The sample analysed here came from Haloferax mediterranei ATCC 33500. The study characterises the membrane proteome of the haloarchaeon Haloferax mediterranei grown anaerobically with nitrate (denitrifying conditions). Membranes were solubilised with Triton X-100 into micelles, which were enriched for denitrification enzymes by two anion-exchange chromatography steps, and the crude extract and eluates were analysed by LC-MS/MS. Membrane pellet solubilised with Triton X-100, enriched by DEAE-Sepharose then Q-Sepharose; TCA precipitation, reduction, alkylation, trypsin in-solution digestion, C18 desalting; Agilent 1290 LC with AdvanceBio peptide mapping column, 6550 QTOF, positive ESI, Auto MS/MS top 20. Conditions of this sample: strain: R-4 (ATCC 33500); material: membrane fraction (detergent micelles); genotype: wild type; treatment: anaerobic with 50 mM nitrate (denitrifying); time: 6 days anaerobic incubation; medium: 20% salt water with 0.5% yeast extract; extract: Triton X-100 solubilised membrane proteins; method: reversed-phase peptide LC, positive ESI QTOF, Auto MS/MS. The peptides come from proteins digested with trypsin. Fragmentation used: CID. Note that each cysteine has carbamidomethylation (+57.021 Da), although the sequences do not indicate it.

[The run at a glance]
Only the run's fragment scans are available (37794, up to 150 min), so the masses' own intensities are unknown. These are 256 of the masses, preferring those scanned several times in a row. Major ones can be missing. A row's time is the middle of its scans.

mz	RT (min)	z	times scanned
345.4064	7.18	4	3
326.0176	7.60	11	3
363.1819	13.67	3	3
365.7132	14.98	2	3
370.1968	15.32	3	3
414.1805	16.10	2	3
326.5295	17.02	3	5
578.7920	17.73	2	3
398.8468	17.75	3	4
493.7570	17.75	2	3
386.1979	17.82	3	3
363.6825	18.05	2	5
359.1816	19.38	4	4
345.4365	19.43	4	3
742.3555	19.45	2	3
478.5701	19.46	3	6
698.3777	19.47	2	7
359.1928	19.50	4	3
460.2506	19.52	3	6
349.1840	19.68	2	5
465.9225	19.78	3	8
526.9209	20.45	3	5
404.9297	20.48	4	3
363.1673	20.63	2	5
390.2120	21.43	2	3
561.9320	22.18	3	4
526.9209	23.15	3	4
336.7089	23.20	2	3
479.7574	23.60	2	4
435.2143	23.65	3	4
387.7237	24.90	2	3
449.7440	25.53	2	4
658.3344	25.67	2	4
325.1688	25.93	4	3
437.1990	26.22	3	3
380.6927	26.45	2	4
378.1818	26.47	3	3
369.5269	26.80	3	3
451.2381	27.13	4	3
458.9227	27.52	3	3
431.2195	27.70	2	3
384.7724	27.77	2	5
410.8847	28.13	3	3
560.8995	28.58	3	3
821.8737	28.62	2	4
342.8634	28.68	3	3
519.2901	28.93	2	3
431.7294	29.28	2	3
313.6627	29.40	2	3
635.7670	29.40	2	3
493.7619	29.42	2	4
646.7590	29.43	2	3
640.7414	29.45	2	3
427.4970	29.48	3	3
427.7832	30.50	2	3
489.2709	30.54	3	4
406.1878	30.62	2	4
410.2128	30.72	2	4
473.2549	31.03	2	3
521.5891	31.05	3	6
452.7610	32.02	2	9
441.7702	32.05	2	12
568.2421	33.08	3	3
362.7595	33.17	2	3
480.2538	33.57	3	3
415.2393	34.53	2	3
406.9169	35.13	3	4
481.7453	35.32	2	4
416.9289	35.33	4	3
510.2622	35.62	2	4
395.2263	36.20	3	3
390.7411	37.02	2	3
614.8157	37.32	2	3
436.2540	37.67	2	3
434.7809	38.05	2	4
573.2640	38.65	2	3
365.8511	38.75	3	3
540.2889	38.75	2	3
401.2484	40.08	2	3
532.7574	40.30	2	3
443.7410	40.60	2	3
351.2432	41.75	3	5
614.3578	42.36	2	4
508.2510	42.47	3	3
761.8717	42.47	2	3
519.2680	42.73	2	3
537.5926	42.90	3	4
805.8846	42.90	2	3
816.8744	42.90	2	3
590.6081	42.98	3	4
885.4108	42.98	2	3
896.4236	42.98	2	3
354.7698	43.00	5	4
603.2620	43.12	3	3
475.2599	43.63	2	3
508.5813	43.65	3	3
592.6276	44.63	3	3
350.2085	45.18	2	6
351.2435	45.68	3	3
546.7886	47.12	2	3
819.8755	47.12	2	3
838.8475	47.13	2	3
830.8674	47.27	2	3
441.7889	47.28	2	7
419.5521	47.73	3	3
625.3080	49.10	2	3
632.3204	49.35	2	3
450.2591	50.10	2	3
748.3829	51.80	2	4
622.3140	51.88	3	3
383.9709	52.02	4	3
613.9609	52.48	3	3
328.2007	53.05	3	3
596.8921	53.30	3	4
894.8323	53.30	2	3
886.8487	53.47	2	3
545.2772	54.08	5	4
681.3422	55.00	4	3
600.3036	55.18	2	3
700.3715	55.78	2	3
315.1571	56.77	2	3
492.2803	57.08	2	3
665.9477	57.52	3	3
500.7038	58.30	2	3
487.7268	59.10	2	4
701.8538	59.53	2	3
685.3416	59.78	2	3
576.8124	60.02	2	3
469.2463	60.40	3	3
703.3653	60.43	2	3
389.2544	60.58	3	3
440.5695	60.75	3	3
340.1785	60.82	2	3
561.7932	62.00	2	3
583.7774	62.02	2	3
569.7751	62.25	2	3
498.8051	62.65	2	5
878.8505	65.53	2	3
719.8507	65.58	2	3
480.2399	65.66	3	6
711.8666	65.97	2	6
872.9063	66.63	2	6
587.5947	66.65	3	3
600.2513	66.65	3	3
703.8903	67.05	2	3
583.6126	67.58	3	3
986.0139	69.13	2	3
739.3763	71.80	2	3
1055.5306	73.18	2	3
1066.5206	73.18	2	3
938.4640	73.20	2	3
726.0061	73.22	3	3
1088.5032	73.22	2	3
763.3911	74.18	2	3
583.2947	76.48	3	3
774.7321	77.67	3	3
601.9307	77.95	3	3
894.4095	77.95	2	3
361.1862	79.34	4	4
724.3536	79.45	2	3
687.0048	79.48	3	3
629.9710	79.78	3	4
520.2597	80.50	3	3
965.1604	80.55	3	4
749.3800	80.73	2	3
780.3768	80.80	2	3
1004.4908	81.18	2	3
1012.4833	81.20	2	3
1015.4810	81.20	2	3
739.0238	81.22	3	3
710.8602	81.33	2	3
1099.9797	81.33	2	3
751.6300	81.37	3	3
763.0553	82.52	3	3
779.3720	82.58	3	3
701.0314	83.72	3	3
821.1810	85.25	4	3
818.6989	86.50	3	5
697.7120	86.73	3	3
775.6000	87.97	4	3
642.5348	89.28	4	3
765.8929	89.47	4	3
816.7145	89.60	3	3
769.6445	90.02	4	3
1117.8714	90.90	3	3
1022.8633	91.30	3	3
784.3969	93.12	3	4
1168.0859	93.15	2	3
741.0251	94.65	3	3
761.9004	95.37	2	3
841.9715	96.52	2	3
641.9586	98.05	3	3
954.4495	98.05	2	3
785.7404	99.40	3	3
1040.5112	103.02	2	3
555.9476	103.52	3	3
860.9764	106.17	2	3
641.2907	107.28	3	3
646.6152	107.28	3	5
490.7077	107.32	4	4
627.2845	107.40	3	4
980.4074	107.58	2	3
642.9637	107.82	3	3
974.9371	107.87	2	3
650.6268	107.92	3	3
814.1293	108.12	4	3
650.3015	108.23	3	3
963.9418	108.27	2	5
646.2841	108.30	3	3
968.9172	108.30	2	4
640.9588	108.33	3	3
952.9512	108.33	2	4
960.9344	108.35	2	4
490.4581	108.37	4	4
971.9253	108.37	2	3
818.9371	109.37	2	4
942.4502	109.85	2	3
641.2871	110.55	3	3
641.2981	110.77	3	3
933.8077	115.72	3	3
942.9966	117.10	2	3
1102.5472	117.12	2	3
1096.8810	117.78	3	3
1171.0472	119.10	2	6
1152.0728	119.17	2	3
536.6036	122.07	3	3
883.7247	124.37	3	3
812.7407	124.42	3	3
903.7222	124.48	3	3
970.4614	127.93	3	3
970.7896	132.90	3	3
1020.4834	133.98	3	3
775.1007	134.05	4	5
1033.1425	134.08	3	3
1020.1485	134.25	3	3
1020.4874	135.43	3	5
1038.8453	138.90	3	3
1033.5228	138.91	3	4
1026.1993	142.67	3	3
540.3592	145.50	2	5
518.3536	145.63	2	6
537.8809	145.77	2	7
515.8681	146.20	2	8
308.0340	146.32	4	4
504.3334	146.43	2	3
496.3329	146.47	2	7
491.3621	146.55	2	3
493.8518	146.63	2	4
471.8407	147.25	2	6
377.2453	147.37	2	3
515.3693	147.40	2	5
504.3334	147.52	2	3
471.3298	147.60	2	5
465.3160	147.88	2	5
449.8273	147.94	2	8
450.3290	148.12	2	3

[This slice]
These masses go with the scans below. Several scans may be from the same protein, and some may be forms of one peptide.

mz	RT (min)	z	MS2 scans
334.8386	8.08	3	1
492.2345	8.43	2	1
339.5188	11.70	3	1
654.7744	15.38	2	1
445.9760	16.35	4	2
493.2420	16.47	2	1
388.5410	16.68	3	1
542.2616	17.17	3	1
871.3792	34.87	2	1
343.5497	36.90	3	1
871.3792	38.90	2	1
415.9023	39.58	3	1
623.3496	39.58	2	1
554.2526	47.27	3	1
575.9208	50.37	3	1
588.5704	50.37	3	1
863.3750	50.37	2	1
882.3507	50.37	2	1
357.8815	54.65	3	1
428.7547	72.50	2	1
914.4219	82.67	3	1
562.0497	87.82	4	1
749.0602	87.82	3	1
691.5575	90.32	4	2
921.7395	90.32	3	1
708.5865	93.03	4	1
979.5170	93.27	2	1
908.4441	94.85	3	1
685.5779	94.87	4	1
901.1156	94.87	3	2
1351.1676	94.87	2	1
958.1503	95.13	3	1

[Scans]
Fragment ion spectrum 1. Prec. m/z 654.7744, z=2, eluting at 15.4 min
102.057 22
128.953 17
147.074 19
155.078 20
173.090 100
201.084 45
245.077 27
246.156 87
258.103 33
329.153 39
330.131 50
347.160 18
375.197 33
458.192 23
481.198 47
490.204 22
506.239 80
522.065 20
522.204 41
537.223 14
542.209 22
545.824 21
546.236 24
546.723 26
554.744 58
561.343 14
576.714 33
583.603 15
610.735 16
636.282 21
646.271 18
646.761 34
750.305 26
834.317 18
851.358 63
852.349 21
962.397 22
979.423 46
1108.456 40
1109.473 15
Peak identities: a2 at 173.09; b2 at 201.08; int(DE) at 245.08; y2 at 246.16; b3 at 330.13; y3 at 375.20; b4 at 458.19; y8-H2O²⁺ at 481.20; y8²⁺ at 490.20; y4 at 506.24; b5-NH3 at 542.21; y10-NH3²⁺ at 610.74; prec-NH3²⁺ at 646.27; y6 at 750.31; y7-NH3 at 834.32; y7 at 851.36; y8-NH3 at 962.40; y8 at 979.42; y9 at 1108.46
Best candidate: AEEQTDEMEAR
Assignment confidence: confident, 99%
Other contenders: none in contention
Source protein: Phage-shock protein (pspA, I3R7X6)

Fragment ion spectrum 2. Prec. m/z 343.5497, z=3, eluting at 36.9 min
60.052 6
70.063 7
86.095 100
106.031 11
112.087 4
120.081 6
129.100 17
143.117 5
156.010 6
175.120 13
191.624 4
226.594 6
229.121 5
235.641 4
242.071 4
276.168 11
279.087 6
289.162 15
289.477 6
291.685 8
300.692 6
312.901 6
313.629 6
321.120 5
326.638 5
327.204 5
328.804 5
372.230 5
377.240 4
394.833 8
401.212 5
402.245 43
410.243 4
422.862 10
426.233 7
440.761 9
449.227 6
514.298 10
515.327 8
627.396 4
Peak identities: imm L/I at 86.10; imm R-NH3 at 112.09; y1 at 175.12; y2 at 289.16; y3 at 402.25; b4-NH3 at 426.23; b5 at 514.30; y4 at 515.33
Best candidate: SKINALLNR
Assignment confidence: tentative, 50%
Other contenders: another sequence or form - tentative, 50%
Source protein: Phage-shock protein (pspA, I3R7X6), if the peptide is right

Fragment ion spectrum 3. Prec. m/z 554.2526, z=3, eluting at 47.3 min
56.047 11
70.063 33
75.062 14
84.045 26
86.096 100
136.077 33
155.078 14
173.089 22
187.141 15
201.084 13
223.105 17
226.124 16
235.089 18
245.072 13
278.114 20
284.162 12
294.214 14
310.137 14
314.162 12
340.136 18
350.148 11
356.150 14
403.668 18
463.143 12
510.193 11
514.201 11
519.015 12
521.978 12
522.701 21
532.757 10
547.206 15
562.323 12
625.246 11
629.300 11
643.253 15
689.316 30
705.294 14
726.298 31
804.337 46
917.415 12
Peak identities: imm P at 70.06; imm E-H2O at 84.05; imm L/I at 86.10; imm Y at 136.08; a2 at 173.09; b2 at 201.08; b5 at 514.20; b6-H2O at 625.25; b6 at 643.25; y5 at 689.32; b7-H2O at 726.30; y6 at 804.34; y7 at 917.42
Best candidate: AEDPTETLDYSYEK
Assignment confidence: fairly confident, 90%
Other contenders: none in contention
Source protein: Phage-shock protein (pspA, I3R7X6)

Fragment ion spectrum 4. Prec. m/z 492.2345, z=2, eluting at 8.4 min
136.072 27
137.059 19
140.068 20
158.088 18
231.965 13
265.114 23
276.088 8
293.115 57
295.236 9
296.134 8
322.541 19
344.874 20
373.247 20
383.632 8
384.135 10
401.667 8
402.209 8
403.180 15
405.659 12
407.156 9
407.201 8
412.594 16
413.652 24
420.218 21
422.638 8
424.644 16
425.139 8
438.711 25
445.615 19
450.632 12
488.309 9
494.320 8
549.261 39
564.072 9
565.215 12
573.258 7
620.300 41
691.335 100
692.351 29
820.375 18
Peak identities: a2 at 265.11; b2 at 293.12; y4-H2O at 402.21; y4 at 420.22; y5 at 549.26; y6 at 620.30; y7 at 691.34; y8 at 820.38
Best candidate: YEAAEASSR
Assignment confidence: fairly confident, 90%
Other contenders: none in contention
Source protein: Phage-shock protein (pspA, I3R7X6)

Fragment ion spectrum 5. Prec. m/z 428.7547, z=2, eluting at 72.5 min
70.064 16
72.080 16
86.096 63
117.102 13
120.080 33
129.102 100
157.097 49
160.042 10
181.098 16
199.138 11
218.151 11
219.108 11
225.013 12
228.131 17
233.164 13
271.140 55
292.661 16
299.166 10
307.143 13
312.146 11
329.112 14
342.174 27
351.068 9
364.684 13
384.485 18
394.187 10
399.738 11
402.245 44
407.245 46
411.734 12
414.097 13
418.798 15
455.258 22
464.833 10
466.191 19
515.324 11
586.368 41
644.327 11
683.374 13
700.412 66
Peak identities: imm L/I at 86.10; a1 at 129.10; b1 at 157.10; b2 at 271.14; b3 at 342.17; y3 at 402.25; b4 at 455.26; y4 at 515.32; y5 at 586.37; y6-NH3 at 683.37; y6 at 700.41
Best candidate: [Carbamyl]-INALLNR
Assignment confidence: fairly confident, 90%
Other contenders: none in contention
Source protein: Phage-shock protein (pspA, I3R7X6)

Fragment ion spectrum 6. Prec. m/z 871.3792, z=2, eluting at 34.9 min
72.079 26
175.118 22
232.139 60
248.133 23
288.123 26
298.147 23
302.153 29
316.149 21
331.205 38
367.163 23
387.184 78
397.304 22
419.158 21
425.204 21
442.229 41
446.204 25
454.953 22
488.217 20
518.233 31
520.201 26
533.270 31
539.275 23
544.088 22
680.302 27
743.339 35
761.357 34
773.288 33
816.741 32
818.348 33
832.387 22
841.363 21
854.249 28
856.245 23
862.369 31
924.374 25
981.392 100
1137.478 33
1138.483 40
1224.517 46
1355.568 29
Peak identities: imm V at 72.08; y1 at 175.12; y2 at 232.14; b3 at 316.15; y3 at 331.21; b4 at 387.18; int(SEAM) at 419.16; b5 at 518.23; y5 at 533.27; y6 at 680.30; b8-H2O at 743.34; b8 at 761.36; prec-H2O²⁺ at 862.37; y8 at 924.37; y9 at 981.39; y11 at 1137.48; y11 13C at 1138.48; y12 at 1224.52; y13 at 1355.57
Best candidate: VSEAMSGVGDEM[Oxidation]SDVGR
Assignment confidence: confident, 99%
Other contenders: none in contention
Source protein: Phage-shock protein (pspA, I3R7X6)

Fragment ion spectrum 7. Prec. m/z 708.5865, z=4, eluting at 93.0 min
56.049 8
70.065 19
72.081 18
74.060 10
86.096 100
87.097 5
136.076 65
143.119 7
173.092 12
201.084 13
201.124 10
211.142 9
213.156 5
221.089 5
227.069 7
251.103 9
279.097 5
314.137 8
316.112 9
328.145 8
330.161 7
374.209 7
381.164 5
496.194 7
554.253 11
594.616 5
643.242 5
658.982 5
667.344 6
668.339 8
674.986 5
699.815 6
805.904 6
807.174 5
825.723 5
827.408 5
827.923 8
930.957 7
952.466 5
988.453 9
Peak identities: no ion series assigned
Best candidate: unassigned

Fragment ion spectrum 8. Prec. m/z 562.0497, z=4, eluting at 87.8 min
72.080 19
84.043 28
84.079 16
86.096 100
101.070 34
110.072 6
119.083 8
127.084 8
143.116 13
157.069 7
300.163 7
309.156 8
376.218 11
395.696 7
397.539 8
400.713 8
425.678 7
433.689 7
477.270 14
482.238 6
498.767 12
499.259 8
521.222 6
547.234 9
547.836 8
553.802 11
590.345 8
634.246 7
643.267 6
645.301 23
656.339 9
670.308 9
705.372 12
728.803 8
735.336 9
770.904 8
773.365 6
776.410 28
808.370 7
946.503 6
Peak identities: imm V at 72.08; imm E-H2O at 84.04; imm K-NH3 at 84.08; imm L/I at 86.10; imm Q at 101.07; y3 at 376.22; y4 at 477.27; y5 at 590.35; b5 at 645.30; y6 at 705.37; b13²⁺ at 770.90; b6 at 773.37; y7 at 776.41; y9 at 946.50
Best candidate: MRDELQQVK[Carbamyl]QGIADLTTQK
Assignment confidence: tentative, 40%
Other contenders: another sequence or form - tentative, 60%
Source protein: Phage-shock protein (pspA, I3R7X6), if the peptide is right

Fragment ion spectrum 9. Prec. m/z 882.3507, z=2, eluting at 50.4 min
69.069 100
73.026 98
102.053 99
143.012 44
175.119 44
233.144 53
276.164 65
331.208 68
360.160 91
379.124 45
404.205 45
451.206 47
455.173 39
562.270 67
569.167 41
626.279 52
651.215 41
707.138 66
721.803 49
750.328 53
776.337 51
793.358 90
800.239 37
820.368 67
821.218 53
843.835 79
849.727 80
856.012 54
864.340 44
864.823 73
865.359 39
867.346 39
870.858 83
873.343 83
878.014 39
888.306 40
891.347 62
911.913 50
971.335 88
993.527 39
Peak identities: no ion series assigned
Best candidate: unassigned

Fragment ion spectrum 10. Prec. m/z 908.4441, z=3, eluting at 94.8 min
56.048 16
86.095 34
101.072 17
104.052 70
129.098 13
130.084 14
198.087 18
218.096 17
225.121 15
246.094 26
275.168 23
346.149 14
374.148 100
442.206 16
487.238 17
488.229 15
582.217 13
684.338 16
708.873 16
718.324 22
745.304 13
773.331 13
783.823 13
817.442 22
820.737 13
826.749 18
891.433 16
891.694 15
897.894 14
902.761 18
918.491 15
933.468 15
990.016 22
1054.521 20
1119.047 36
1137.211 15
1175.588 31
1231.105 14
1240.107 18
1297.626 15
Peak identities: imm L/I at 86.10; imm Q at 101.07; imm M at 104.05; y1-NH3 at 130.08; a2 at 218.10; b2 at 246.09; y2 at 275.17; a3 at 346.15; b3 at 374.15; b4 at 487.24; y13²⁺ at 708.87; b6 at 745.30; y7 at 817.44; y22³⁺ at 826.75; prec-NH3³⁺ at 902.76; y8 at 918.49; y17²⁺ at 933.47; y18²⁺ at 990.02; y19²⁺ at 1054.52; y20²⁺ at 1119.05; y10 at 1175.59; y22-NH3²⁺ at 1231.11
Best candidate: MNQIEELDAQIAGLQETQDSLVQK with a sodium ion in place of a proton (+21.982 Da) (unlocalised)
Assignment confidence: tentative, 40%
Other contenders: another sequence or form - tentative, 60%
Source protein: Phage-shock protein (pspA, I3R7X6), if the peptide is right

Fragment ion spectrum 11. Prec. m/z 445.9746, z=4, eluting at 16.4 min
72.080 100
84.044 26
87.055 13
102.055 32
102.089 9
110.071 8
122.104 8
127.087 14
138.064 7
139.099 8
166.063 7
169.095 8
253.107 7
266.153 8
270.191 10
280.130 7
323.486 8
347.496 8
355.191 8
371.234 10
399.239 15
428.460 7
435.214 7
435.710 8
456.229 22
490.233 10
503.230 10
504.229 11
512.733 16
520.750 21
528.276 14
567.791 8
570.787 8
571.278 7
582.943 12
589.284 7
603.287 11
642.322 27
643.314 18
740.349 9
Peak identities: imm V at 72.08; imm E-H2O at 84.04; imm N at 87.06; imm E at 102.06; imm H at 110.07; b2-NH3²⁺ at 127.09; b2 at 270.19; b3 at 399.24; y7²⁺ at 456.23; y8²⁺ at 520.75; b4 at 528.28; y5 at 603.29; b5 at 642.32; y6 at 740.35
Best candidate: RLEENVEK[Carbamyl]HNDQAR
Assignment confidence: fairly confident, 90%
Other contenders: none in contention
Source protein: Phage-shock protein (pspA, I3R7X6)

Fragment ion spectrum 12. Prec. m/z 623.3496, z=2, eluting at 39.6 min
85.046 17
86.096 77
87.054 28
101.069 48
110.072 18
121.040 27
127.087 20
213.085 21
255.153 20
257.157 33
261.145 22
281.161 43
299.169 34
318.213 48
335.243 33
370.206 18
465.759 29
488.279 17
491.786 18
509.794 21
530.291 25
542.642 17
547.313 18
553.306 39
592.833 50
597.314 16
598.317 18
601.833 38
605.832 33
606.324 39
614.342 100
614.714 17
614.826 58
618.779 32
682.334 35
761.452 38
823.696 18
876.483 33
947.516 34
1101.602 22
Peak identities: imm L/I at 86.10; a1 at 101.07; b3-H2O at 281.16; b3 at 299.17; y2 at 318.21; b4 at 370.21; y4-NH3 at 530.29; y4 at 547.31; b6 at 598.32; prec-H2O²⁺ at 614.34; prec-NH3²⁺ at 614.83; b7-NH3 at 682.33; y6 at 761.45; y7 at 876.48; y8 at 947.52
Best candidate: QGIADLTTQK[Carbamyl]K
Assignment confidence: tentative, 50%
Other contenders: QGIADLTTQKK[Carbamyl] - tentative, 40%
Source protein: Phage-shock protein (pspA, I3R7X6)

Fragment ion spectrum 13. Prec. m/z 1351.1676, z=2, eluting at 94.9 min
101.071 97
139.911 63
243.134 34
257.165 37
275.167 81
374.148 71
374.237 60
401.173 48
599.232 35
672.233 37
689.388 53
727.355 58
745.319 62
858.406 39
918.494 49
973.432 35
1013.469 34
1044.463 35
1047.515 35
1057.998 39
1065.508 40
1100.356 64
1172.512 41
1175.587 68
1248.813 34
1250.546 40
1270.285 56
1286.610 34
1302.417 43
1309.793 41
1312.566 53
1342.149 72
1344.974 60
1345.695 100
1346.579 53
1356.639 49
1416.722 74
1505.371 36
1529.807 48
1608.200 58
Peak identities: imm Q at 101.07; int(IE) at 243.13; y2 at 275.17; b3 at 374.15; y3 at 374.24; y6 at 689.39; b6 at 745.32; b7 at 858.41; y8 at 918.49; b8 at 973.43; b9 at 1044.46; y9 at 1047.52; b10 at 1172.51; y10 at 1175.59; prec-H2O²⁺ at 1342.15; y12 at 1345.70; b12 at 1356.64; y13 at 1416.72; y14 at 1529.81
Best candidate: MNQIEELDAQIAGLQETQDSLVQK
Assignment confidence: confident, 99%
Other contenders: none in contention
Source protein: Phage-shock protein (pspA, I3R7X6)

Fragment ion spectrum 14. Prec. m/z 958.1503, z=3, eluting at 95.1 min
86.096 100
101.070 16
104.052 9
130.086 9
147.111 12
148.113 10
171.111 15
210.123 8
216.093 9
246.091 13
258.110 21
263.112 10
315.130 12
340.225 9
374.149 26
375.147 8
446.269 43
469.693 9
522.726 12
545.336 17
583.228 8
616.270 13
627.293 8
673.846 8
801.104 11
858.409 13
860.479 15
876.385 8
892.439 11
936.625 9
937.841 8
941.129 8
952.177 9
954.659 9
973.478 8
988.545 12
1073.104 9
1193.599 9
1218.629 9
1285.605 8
Relative to scan 13, the neutral mass is about 171.11 Da heavier. Recurring here: scan 13's b3 and b7. Shifted by that mass: scan 13's y2 to 446.27 (y3 here), y3 to 545.34 (y4 here), y6 to 860.48 (y7 here), y9 to 1218.63 (y10 here).
Peak identities: imm L/I at 86.10; imm Q at 101.07; imm M at 104.05; y1-NH3 at 130.09; y1 at 147.11; int(GL) at 171.11; b2 at 246.09; int(DAQ) at 315.13; b3 at 374.15; y3 at 446.27; y4 at 545.34; b5 at 616.27; y11²⁺ at 673.85; b7 at 858.41; y7 at 860.48; y8 at 988.55; y21²⁺ at 1193.60; y10 at 1218.63; b11 at 1285.61
Best candidate: MNQIEELDAQIAGLQETQDSLVQK[Carbamyl]K
Assignment confidence: fairly confident, 90%
Other contenders: none in contention
Source protein: Phage-shock protein (pspA, I3R7X6)

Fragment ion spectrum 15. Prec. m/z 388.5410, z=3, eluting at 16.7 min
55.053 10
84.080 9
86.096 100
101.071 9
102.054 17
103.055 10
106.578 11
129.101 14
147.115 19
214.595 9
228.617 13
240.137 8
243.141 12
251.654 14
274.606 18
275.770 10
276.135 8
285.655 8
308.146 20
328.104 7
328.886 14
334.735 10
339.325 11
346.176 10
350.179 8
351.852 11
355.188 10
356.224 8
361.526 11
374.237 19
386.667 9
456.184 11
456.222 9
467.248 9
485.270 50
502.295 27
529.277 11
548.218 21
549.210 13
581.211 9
Peak identities: imm K-NH3 at 84.08; imm L/I at 86.10; imm Q at 101.07; imm E at 102.05; y1-H2O at 129.10; y1 at 147.12; y4-NH3²⁺ at 243.14; y4²⁺ at 251.65; b4²⁺ at 274.61; y3 at 374.24; b6-NH3²⁺ at 386.67; y4-NH3 at 485.27; y4 at 502.30; b4 at 548.22
Best candidate: M[Oxidation]RDELQQVK isolated at M+1
Assignment confidence: leaning, 75%
Other contenders: another sequence or form - doubtful, 25%
Source protein: Phage-shock protein (pspA, I3R7X6), if the peptide is right

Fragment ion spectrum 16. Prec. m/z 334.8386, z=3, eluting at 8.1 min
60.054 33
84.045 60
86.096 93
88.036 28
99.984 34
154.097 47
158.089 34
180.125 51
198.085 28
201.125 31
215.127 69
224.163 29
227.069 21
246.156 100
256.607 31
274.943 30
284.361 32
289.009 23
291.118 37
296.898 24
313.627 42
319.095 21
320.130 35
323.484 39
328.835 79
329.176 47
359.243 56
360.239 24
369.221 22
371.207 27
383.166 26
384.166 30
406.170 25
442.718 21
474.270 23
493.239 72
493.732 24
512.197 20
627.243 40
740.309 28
Peak identities: imm E-H2O at 84.05; imm L/I at 86.10; y3²⁺ at 180.13; b2-NH3 at 227.07; y2 at 246.16; b4-NH3²⁺ at 256.61; b5-H2O²⁺ at 313.63; prec-H2O³⁺ at 328.84; y3 at 359.24; y6-H2O²⁺ at 371.21; b3-NH3 at 383.17; y4 at 474.27; b5-NH3 at 627.24; b6-NH3 at 740.31
Best candidate: QDREDLAR
Assignment confidence: fairly confident, 85%
Other contenders: another sequence or form - doubtful, 15%
Source protein: Phage-shock protein (pspA, I3R7X6)

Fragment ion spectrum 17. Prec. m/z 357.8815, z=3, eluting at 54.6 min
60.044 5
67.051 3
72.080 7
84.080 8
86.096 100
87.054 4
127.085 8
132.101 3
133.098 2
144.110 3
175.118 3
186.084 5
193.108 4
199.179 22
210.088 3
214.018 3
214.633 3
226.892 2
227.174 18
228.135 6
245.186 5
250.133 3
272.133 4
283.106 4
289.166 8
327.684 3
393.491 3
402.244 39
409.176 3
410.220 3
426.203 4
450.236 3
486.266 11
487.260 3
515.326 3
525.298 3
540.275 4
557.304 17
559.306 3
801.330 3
Relative to scan 5, this peptide measures about 215.13 Da heavier. Shared peaks include that scan's y3 and y4. Moved by the same mass: that scan's b2 to 486.27 (b4 here), b3 to 557.30 (b5 here).
Peak identities: imm S at 60.04; imm K-NH3 at 84.08; imm L/I at 86.10; imm N at 87.05; y1 at 175.12; int(LL-CO) at 199.18; int(LL) at 227.17; int(IN) at 228.14; y2-NH3 at 272.13; y2 at 289.17; y3 at 402.24; b4 at 486.27; y4 at 515.33; b5-NH3 at 540.28; b5 at 557.30
Best candidate: [Carbamyl]-SKINALLNR
Assignment confidence: leaning, 75%
Other contenders: SK[Carbamyl]INALLNR - doubtful, 10%; another sequence or form - doubtful, 15%
Source protein: Phage-shock protein (pspA, I3R7X6)

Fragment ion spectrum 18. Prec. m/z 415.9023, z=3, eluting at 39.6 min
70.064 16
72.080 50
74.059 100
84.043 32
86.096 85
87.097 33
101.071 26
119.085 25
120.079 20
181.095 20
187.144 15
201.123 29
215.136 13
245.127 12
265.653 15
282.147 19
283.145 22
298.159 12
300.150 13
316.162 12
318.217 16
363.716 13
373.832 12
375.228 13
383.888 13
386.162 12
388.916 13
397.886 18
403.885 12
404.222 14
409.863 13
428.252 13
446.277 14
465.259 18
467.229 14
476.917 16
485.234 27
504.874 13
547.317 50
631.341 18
Peak identities: imm T at 74.06; imm L/I at 86.10; a1 at 101.07; y4-NH3²⁺ at 265.65; b3-NH3 at 282.15; y2 at 318.22; y3 at 446.28; y8-H2O²⁺ at 465.26; b5-H2O at 467.23; b5 at 485.23; y4 at 547.32; y5-NH3 at 631.34
Best candidate: QGIADLTTQKK[Carbamyl]
Assignment confidence: fairly confident, 85%
Other contenders: QGIADLTTQK[Carbamyl]K - doubtful, 5%
Source protein: Phage-shock protein (pspA, I3R7X6)

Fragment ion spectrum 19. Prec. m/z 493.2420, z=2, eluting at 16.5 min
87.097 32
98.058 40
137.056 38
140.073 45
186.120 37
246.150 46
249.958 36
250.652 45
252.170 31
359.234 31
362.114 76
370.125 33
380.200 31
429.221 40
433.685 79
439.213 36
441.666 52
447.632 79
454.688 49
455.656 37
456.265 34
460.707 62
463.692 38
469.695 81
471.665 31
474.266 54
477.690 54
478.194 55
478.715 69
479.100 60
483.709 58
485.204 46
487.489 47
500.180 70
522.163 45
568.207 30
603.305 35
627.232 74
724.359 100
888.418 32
Peak identities: y3 at 359.23; y4-H2O at 456.27; y4 at 474.27; y5 at 603.31; b5 at 627.23
Best candidate: [Gln->pyro-Glu]-QDREDLAR
Assignment confidence: fairly confident, 90%
Other contenders: none in contention
Source protein: Phage-shock protein (pspA, I3R7X6)

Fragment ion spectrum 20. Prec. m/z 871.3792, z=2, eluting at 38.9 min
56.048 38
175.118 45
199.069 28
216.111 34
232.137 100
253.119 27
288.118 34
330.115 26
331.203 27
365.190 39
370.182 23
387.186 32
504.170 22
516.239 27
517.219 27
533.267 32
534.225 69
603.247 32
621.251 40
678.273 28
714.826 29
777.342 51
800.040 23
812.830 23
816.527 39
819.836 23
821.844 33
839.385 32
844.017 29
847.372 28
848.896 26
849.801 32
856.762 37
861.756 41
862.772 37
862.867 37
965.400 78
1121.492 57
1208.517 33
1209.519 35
Same precursor as scan 6, but 4 min later. A modification may sit on another residue here, which would move the fragments between the two sites. The peaks in common include scan 6's b4, y1, y2, y3 and y5.
Peak identities: y1 at 175.12; y2 at 232.14; int(SEA) at 288.12; y3 at 331.20; b4 at 387.19; y5-NH3 at 516.24; y5 at 533.27; b5 at 534.23; b6-H2O at 603.25; b6 at 621.25; b7 at 678.27; b8 at 777.34; y16-H2O²⁺ at 812.83; y16²⁺ at 821.84; prec-NH3²⁺ at 862.87; y9 at 965.40; y11 at 1121.49; y12 at 1208.52; y12 13C at 1209.52
Best candidate: VSEAM[Oxidation]SGVGDEMSDVGR
Assignment confidence: confident, 99%
Other contenders: none in contention
Source protein: Phage-shock protein (pspA, I3R7X6)

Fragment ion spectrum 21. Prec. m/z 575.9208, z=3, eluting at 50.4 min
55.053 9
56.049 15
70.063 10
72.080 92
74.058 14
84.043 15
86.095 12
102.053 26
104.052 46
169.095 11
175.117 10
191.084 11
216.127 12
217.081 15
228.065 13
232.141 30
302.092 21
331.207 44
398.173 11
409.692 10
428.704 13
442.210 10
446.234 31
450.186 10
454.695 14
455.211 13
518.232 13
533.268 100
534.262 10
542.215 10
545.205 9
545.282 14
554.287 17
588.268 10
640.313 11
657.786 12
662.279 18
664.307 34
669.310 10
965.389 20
Against scan 6, this peptide measures about 16.00 Da lighter. The peaks in common include that scan's b5, y1, y2, y3 and y5. Moved by the same mass: scan 6's y6 to 664.31, y9 to 965.39.
Peak identities: imm V at 72.08; imm E-H2O at 84.04; imm E at 102.05; imm M at 104.05; b2-H2O at 169.10; y1 at 175.12; int(SE) at 217.08; y2 at 232.14; y3 at 331.21; y4 at 446.23; y8²⁺ at 454.70; b5 at 518.23; y5 at 533.27; b7 at 662.28; y6 at 664.31; y9 at 965.39
Best candidate: VSEAMSGVGDEMSDVGR
Assignment confidence: confident, 99%
Other contenders: none in contention
Source protein: Phage-shock protein (pspA, I3R7X6)

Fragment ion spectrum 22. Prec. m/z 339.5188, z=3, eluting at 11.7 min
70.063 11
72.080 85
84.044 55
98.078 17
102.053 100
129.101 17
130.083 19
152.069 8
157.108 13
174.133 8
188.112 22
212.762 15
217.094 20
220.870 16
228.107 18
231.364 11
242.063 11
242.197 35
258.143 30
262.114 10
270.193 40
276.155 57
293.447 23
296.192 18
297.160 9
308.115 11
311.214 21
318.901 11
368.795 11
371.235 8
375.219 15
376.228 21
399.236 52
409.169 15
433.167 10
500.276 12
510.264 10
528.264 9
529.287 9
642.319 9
Relative to scan 11, this peptide measures about 764.33 Da lighter. The peaks in common include that scan's b2, b3 and b5.
Peak identities: imm V at 72.08; imm E-H2O at 84.04; y1-H2O at 129.10; a2 at 242.20; y2-H2O at 258.14; b2 at 270.19; y2 at 276.16; a3 at 371.24; y3 at 375.22; b3 at 399.24; b4-H2O at 510.26; b5 at 642.32
Best candidate: RLEENVEK
Assignment confidence: fairly confident, 95%
Other contenders: none in contention
Source protein: Phage-shock protein (pspA, I3R7X6)

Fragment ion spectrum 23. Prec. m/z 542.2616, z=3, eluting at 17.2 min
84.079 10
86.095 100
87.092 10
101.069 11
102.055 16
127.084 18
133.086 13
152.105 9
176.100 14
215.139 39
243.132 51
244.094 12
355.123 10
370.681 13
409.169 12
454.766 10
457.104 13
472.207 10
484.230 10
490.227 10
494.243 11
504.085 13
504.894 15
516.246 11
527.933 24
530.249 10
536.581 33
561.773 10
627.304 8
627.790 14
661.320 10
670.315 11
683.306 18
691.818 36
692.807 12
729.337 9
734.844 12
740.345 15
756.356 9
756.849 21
Peak identities: imm L/I at 86.10; imm E at 102.06; a2 at 215.14; b2 at 243.13; int(EN) at 244.09; y6²⁺ at 370.68; y4-NH3 at 472.21; prec-NH3³⁺ at 536.58; y9-NH3²⁺ at 561.77; y10²⁺ at 627.30; y11-NH3²⁺ at 683.31; y11²⁺ at 691.82; y6 at 740.35; y12²⁺ at 756.36
Best candidate: LEENVEK[Carbamyl]HNDQAR
Assignment confidence: doubtful, 30%
Other contenders: another sequence or form - leaning, 70%
Source protein: Phage-shock protein (pspA, I3R7X6), if the peptide is right

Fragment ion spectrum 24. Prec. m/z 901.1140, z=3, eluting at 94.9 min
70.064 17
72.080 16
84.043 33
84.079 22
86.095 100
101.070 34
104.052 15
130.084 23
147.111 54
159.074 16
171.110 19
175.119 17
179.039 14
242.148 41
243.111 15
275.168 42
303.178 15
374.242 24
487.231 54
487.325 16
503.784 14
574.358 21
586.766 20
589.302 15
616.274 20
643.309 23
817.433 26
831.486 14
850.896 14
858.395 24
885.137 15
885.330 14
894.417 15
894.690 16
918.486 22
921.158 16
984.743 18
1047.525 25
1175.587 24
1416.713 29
The same neutral mass as scan 13, at another charge and at about the same time. The peaks in common include scan 13's b7, y2, y3, y8, y9, y10 and y13.
Peak identities: imm V at 72.08; imm E-H2O at 84.04; imm K-NH3 at 84.08; imm L/I at 86.10; imm Q at 101.07; imm M at 104.05; y1-NH3 at 130.08; y1 at 147.11; int(QI) at 242.15; y2 at 275.17; y3 at 374.24; b4 at 487.23; y4 at 487.33; y5 at 574.36; b5 at 616.27; y7 at 817.43; b7 at 858.40; y8 at 918.49; y9 at 1047.53; y10 at 1175.59; y13 at 1416.71
Best candidate: MNQIEELDAQIAGLQETQDSLVQK
Assignment confidence: confident, 99%
Other contenders: none in contention
Source protein: Phage-shock protein (pspA, I3R7X6)

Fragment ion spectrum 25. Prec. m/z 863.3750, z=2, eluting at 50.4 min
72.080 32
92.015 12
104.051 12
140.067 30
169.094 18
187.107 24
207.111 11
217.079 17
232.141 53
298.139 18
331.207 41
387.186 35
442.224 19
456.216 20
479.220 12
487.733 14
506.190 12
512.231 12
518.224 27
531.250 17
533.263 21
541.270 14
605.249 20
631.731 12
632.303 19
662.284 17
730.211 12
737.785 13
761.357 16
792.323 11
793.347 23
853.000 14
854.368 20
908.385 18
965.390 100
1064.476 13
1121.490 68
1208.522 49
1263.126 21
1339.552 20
The same neutral mass as scan 21, in a different charge state and at about the same time. The peaks in common include that scan's b5, b7, y2, y3, y5 and y9.
Peak identities: imm V at 72.08; imm M at 104.05; b2-H2O at 169.09; b2 at 187.11; int(SE) at 217.08; y2 at 232.14; b3-H2O at 298.14; y3 at 331.21; b4 at 387.19; b5 at 518.22; y5 at 533.26; b6 at 605.25; b7 at 662.28; b8 at 761.36; y7 at 793.35; prec-H2O²⁺ at 854.37; y8 at 908.39; y9 at 965.39; y10 at 1064.48; y11 at 1121.49; y12 at 1208.52; y13 at 1339.55
Best candidate: VSEAMSGVGDEMSDVGR
Assignment confidence: confident, 99%
Other contenders: none in contention
Source protein: Phage-shock protein (pspA, I3R7X6)

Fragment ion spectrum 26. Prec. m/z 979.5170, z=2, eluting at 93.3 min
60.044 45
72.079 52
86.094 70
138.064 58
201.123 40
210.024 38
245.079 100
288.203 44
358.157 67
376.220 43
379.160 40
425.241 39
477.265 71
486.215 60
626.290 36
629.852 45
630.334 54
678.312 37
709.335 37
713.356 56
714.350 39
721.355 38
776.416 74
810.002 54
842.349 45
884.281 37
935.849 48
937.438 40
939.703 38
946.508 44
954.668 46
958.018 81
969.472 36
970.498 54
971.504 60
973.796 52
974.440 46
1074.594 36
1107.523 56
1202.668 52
Peak identities: imm V at 72.08; imm L/I at 86.09; b2 at 245.08; b3 at 358.16; y3 at 376.22; y4 at 477.27; b4 at 486.22; b6 at 713.36; y7 at 776.42; y9 at 946.51; prec-H2O²⁺ at 970.50; y10 at 1074.59
Best candidate: DELQQVK[Carbamyl]QGIADLTTQK
Assignment confidence: fairly confident, 85%
Other contenders: another sequence or form - doubtful, 15%
Source protein: Phage-shock protein (pspA, I3R7X6)

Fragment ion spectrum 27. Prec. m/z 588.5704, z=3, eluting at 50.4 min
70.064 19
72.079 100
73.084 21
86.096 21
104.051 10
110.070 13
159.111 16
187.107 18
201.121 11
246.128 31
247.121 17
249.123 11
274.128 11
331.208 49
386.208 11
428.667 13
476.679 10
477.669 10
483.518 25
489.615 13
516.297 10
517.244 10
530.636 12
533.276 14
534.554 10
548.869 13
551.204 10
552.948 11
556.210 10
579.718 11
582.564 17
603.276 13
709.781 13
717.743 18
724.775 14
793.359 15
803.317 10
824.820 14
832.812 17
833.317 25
Peak identities: imm V at 72.08; imm V 13C at 73.08; imm M at 104.05; a2 at 159.11; b2 at 187.11; y3 at 331.21; y14³⁺ at 483.52; prec-H2O³⁺ at 582.56; y14²⁺ at 724.78; y16²⁺ at 832.81; y16²⁺ 13C at 833.32
Best candidate: VSEAMSGVGDEMSDVGR, carrying a calcium ion in place of two protons (+37.947 Da) at an undetermined site
Assignment confidence: tentative, 40%
Other contenders: another sequence or form - tentative, 60%
Source protein: Phage-shock protein (pspA, I3R7X6), if the peptide is right

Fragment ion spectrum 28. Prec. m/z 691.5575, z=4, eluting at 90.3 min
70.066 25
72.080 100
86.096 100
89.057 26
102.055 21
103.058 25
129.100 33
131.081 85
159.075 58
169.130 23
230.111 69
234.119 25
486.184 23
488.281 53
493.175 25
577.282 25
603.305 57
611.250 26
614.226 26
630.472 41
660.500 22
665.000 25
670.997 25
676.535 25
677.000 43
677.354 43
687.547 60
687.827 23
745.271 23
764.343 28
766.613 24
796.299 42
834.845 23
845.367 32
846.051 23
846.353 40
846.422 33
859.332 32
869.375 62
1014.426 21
Peak identities: imm V at 72.08; imm L/I at 86.10; imm E at 102.06; a2 at 131.08; b2 at 159.08; b3 at 230.11; y4 at 488.28; y5 at 603.31; y22³⁺ at 845.37; y7 at 846.42
Best candidate: SAAMDELVDEGAFDEVLSDKDAIER, carrying a calcium ion in place of two protons (+37.947 Da) at an undetermined site
Assignment confidence: tentative, 40%
Other contenders: another sequence or form - tentative, 60%
Source protein: Phage-shock protein (pspA, I3R7X6), if the peptide is right

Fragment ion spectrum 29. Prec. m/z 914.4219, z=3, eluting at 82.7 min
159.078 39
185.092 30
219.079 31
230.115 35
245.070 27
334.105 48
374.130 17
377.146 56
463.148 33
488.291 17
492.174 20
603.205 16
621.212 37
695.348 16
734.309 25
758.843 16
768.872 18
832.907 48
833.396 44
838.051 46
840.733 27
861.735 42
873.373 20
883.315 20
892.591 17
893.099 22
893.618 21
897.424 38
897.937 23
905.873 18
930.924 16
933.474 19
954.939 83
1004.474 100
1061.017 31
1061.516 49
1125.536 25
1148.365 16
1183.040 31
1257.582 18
Peak identities: b2 at 159.08; int(AM[Oxidation]) at 219.08; b3 at 230.12; int(AM[Oxidation]D) at 334.11; b4 at 377.15; int(AM[Oxidation]DE) at 463.15; y4 at 488.29; b5 at 492.17; b6-H2O at 603.21; b6 at 621.21; y12²⁺ at 695.35; b7 at 734.31; y13²⁺ at 768.87; y15²⁺ at 832.91; y22³⁺ at 838.05; y16²⁺ at 897.42; y8 at 933.47; y17²⁺ at 954.94; y18²⁺ at 1004.47; y19²⁺ at 1061.02; y19²⁺ 13C at 1061.52; y20²⁺ at 1125.54; y21²⁺ at 1183.04
Best candidate: SAAM[Oxidation]DELVDEGAFDEVLSDKDAIER
Assignment confidence: confident, 99%
Other contenders: none in contention
Source protein: Phage-shock protein (pspA, I3R7X6)

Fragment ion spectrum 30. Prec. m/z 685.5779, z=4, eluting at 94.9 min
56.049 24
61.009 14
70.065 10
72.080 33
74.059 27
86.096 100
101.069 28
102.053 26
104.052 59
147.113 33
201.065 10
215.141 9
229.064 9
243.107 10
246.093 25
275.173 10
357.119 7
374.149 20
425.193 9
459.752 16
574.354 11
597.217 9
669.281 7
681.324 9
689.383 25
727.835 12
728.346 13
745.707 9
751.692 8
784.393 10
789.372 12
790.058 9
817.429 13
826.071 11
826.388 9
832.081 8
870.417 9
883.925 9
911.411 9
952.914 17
Peak identities: imm V at 72.08; y1²⁺ at 74.06; imm L/I at 86.10; imm M at 104.05; y1 at 147.11; b2-NH3 at 229.06; int(NQ) at 243.11; b2 at 246.09; y2 at 275.17; b3-NH3 at 357.12; b3 at 374.15; y8²⁺ at 459.75; y5 at 574.35; prec-NH3⁴⁺ at 681.32; y6 at 689.38; y13²⁺ at 727.84; y14²⁺ at 784.39; y7 at 817.43; y16²⁺ at 883.93
Best candidate: MNQIEELDAQIAGLQETQDSLVQK + a calcium ion in place of two protons (+37.947 Da) (site open)
Assignment confidence: tentative, 40%
Other contenders: another sequence or form - tentative, 60%
Source protein: Phage-shock protein (pspA, I3R7X6), if the peptide is right

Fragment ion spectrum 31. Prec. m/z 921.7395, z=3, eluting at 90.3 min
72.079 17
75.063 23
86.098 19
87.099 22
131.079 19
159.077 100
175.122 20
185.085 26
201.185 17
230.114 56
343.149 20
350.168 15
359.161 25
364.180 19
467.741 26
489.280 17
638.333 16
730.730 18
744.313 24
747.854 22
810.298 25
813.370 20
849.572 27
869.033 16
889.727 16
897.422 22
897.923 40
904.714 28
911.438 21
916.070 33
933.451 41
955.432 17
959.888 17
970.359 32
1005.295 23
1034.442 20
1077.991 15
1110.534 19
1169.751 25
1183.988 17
Peak identities: imm V at 72.08; imm L/I at 86.10; a2 at 131.08; b2 at 159.08; y1 at 175.12; b3 at 230.11; b4-H2O at 343.15; y16²⁺ at 897.42; y16²⁺ 13C at 897.92; prec-NH3³⁺ at 916.07; y8 at 933.45; b9 at 970.36
Best candidate: SAAMDELVDEGAFDEVLSDKDAIER with a calcium ion in place of two protons (+37.947 Da); the site is not settled
Assignment confidence: tentative, 40%
Other contenders: another sequence or form - tentative, 60%
Source protein: Phage-shock protein (pspA, I3R7X6), if the peptide is right

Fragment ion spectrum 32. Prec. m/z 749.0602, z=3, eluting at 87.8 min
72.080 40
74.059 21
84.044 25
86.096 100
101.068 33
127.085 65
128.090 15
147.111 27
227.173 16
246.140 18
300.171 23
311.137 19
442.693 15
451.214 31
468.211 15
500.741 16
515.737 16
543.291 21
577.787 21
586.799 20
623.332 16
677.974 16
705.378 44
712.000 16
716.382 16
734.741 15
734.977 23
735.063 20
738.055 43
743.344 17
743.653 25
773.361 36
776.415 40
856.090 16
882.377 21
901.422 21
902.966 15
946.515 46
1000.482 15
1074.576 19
Peak identities: imm V at 72.08; y1²⁺ at 74.06; imm E-H2O at 84.04; imm L/I at 86.10; y1 at 147.11; b7-NH3²⁺ at 442.69; b7²⁺ at 451.21; b8²⁺ at 500.74; b9-NH3²⁺ at 577.79; y11²⁺ at 623.33; y6 at 705.38; b6 at 773.36; y7 at 776.42; b7 at 901.42; y9 at 946.52; b8 at 1000.48; y10 at 1074.58
Best candidate: MRDELQQVK[Carbamyl]QGIADLTTQK
Assignment confidence: tentative, 40%
Other contenders: another sequence or form - tentative, 60%
Source protein: Phage-shock protein (pspA, I3R7X6), if the peptide is right

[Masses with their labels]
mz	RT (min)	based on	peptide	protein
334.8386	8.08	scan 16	QDREDLAR	pspA
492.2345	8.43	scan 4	YEAAEASSR	pspA
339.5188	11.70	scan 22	RLEENVEK	pspA
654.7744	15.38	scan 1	AEEQTDEMEAR	pspA
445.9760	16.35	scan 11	RLEENVEK[Carbamyl]HNDQAR	pspA
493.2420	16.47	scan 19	[Gln->pyro-Glu]-QDREDLAR	pspA
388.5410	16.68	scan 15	M[Oxidation]RDELQQVK isolated at M+1 (uncertain)	pspA, if the peptide is right
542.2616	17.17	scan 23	LEENVEK[Carbamyl]HNDQAR (only a guess)	pspA, if the peptide is right
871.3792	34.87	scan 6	VSEAMSGVGDEM[Oxidation]SDVGR	pspA
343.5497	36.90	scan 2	SKINALLNR (uncertain)	pspA, if the peptide is right
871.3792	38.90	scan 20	VSEAM[Oxidation]SGVGDEMSDVGR	pspA
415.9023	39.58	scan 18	QGIADLTTQKK[Carbamyl] (site uncertain)	pspA
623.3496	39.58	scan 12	QGIADLTTQK[Carbamyl]K (site uncertain)	pspA
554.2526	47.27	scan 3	AEDPTETLDYSYEK	pspA
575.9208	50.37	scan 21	VSEAMSGVGDEMSDVGR	pspA
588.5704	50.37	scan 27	VSEAMSGVGDEMSDVGR with a calcium ion in place of two protons (+37.947 Da); the site is not settled (only a guess)	pspA, if the peptide is right
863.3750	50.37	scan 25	VSEAMSGVGDEMSDVGR	pspA
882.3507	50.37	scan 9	no label	-
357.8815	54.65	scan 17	[Carbamyl]-SKINALLNR (site uncertain)	pspA
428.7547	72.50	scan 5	[Carbamyl]-INALLNR	pspA
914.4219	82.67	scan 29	SAAM[Oxidation]DELVDEGAFDEVLSDKDAIER	pspA
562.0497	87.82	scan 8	MRDELQQVK[Carbamyl]QGIADLTTQK (only a guess)	pspA, if the peptide is right
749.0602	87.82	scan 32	MRDELQQVK[Carbamyl]QGIADLTTQK (only a guess)	pspA, if the peptide is right
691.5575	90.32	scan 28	SAAMDELVDEGAFDEVLSDKDAIER, carrying a calcium ion in place of two protons (+37.947 Da) at an undetermined site (only a guess)	pspA, if the peptide is right
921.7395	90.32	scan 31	SAAMDELVDEGAFDEVLSDKDAIER with a calcium ion in place of two protons (+37.947 Da); the site is not settled (only a guess)	pspA, if the peptide is right
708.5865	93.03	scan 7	no label	-
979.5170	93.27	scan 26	DELQQVK[Carbamyl]QGIADLTTQK	pspA
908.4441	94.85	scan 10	MNQIEELDAQIAGLQETQDSLVQK with a sodium ion in place of a proton (+21.982 Da); the site is not settled (only a guess)	pspA, if the peptide is right
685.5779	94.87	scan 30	MNQIEELDAQIAGLQETQDSLVQK with a calcium ion in place of two protons (+37.947 Da) (unlocalised) (only a guess)	pspA, if the peptide is right
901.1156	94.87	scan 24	MNQIEELDAQIAGLQETQDSLVQK	pspA
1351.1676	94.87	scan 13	MNQIEELDAQIAGLQETQDSLVQK	pspA
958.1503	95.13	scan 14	MNQIEELDAQIAGLQETQDSLVQK[Carbamyl]K	pspA

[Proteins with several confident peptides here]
- Scans 1, 3, 4, 5, 6, 11, 12, 13, 14, 16, 17, 18, 19, 20, 21, 22, 24, 25, 26 and 29: 14 peptides of Phage-shock protein (pspA, I3R7X6). These scans cover residues 13-35, 38-55, 63-76, 81-88, 98-122, 143-168 and 173-208 of its 281 residues. Scans 2, 8, 10, 15, 23, 27, 28, 30, 31 and 32 may belong here too.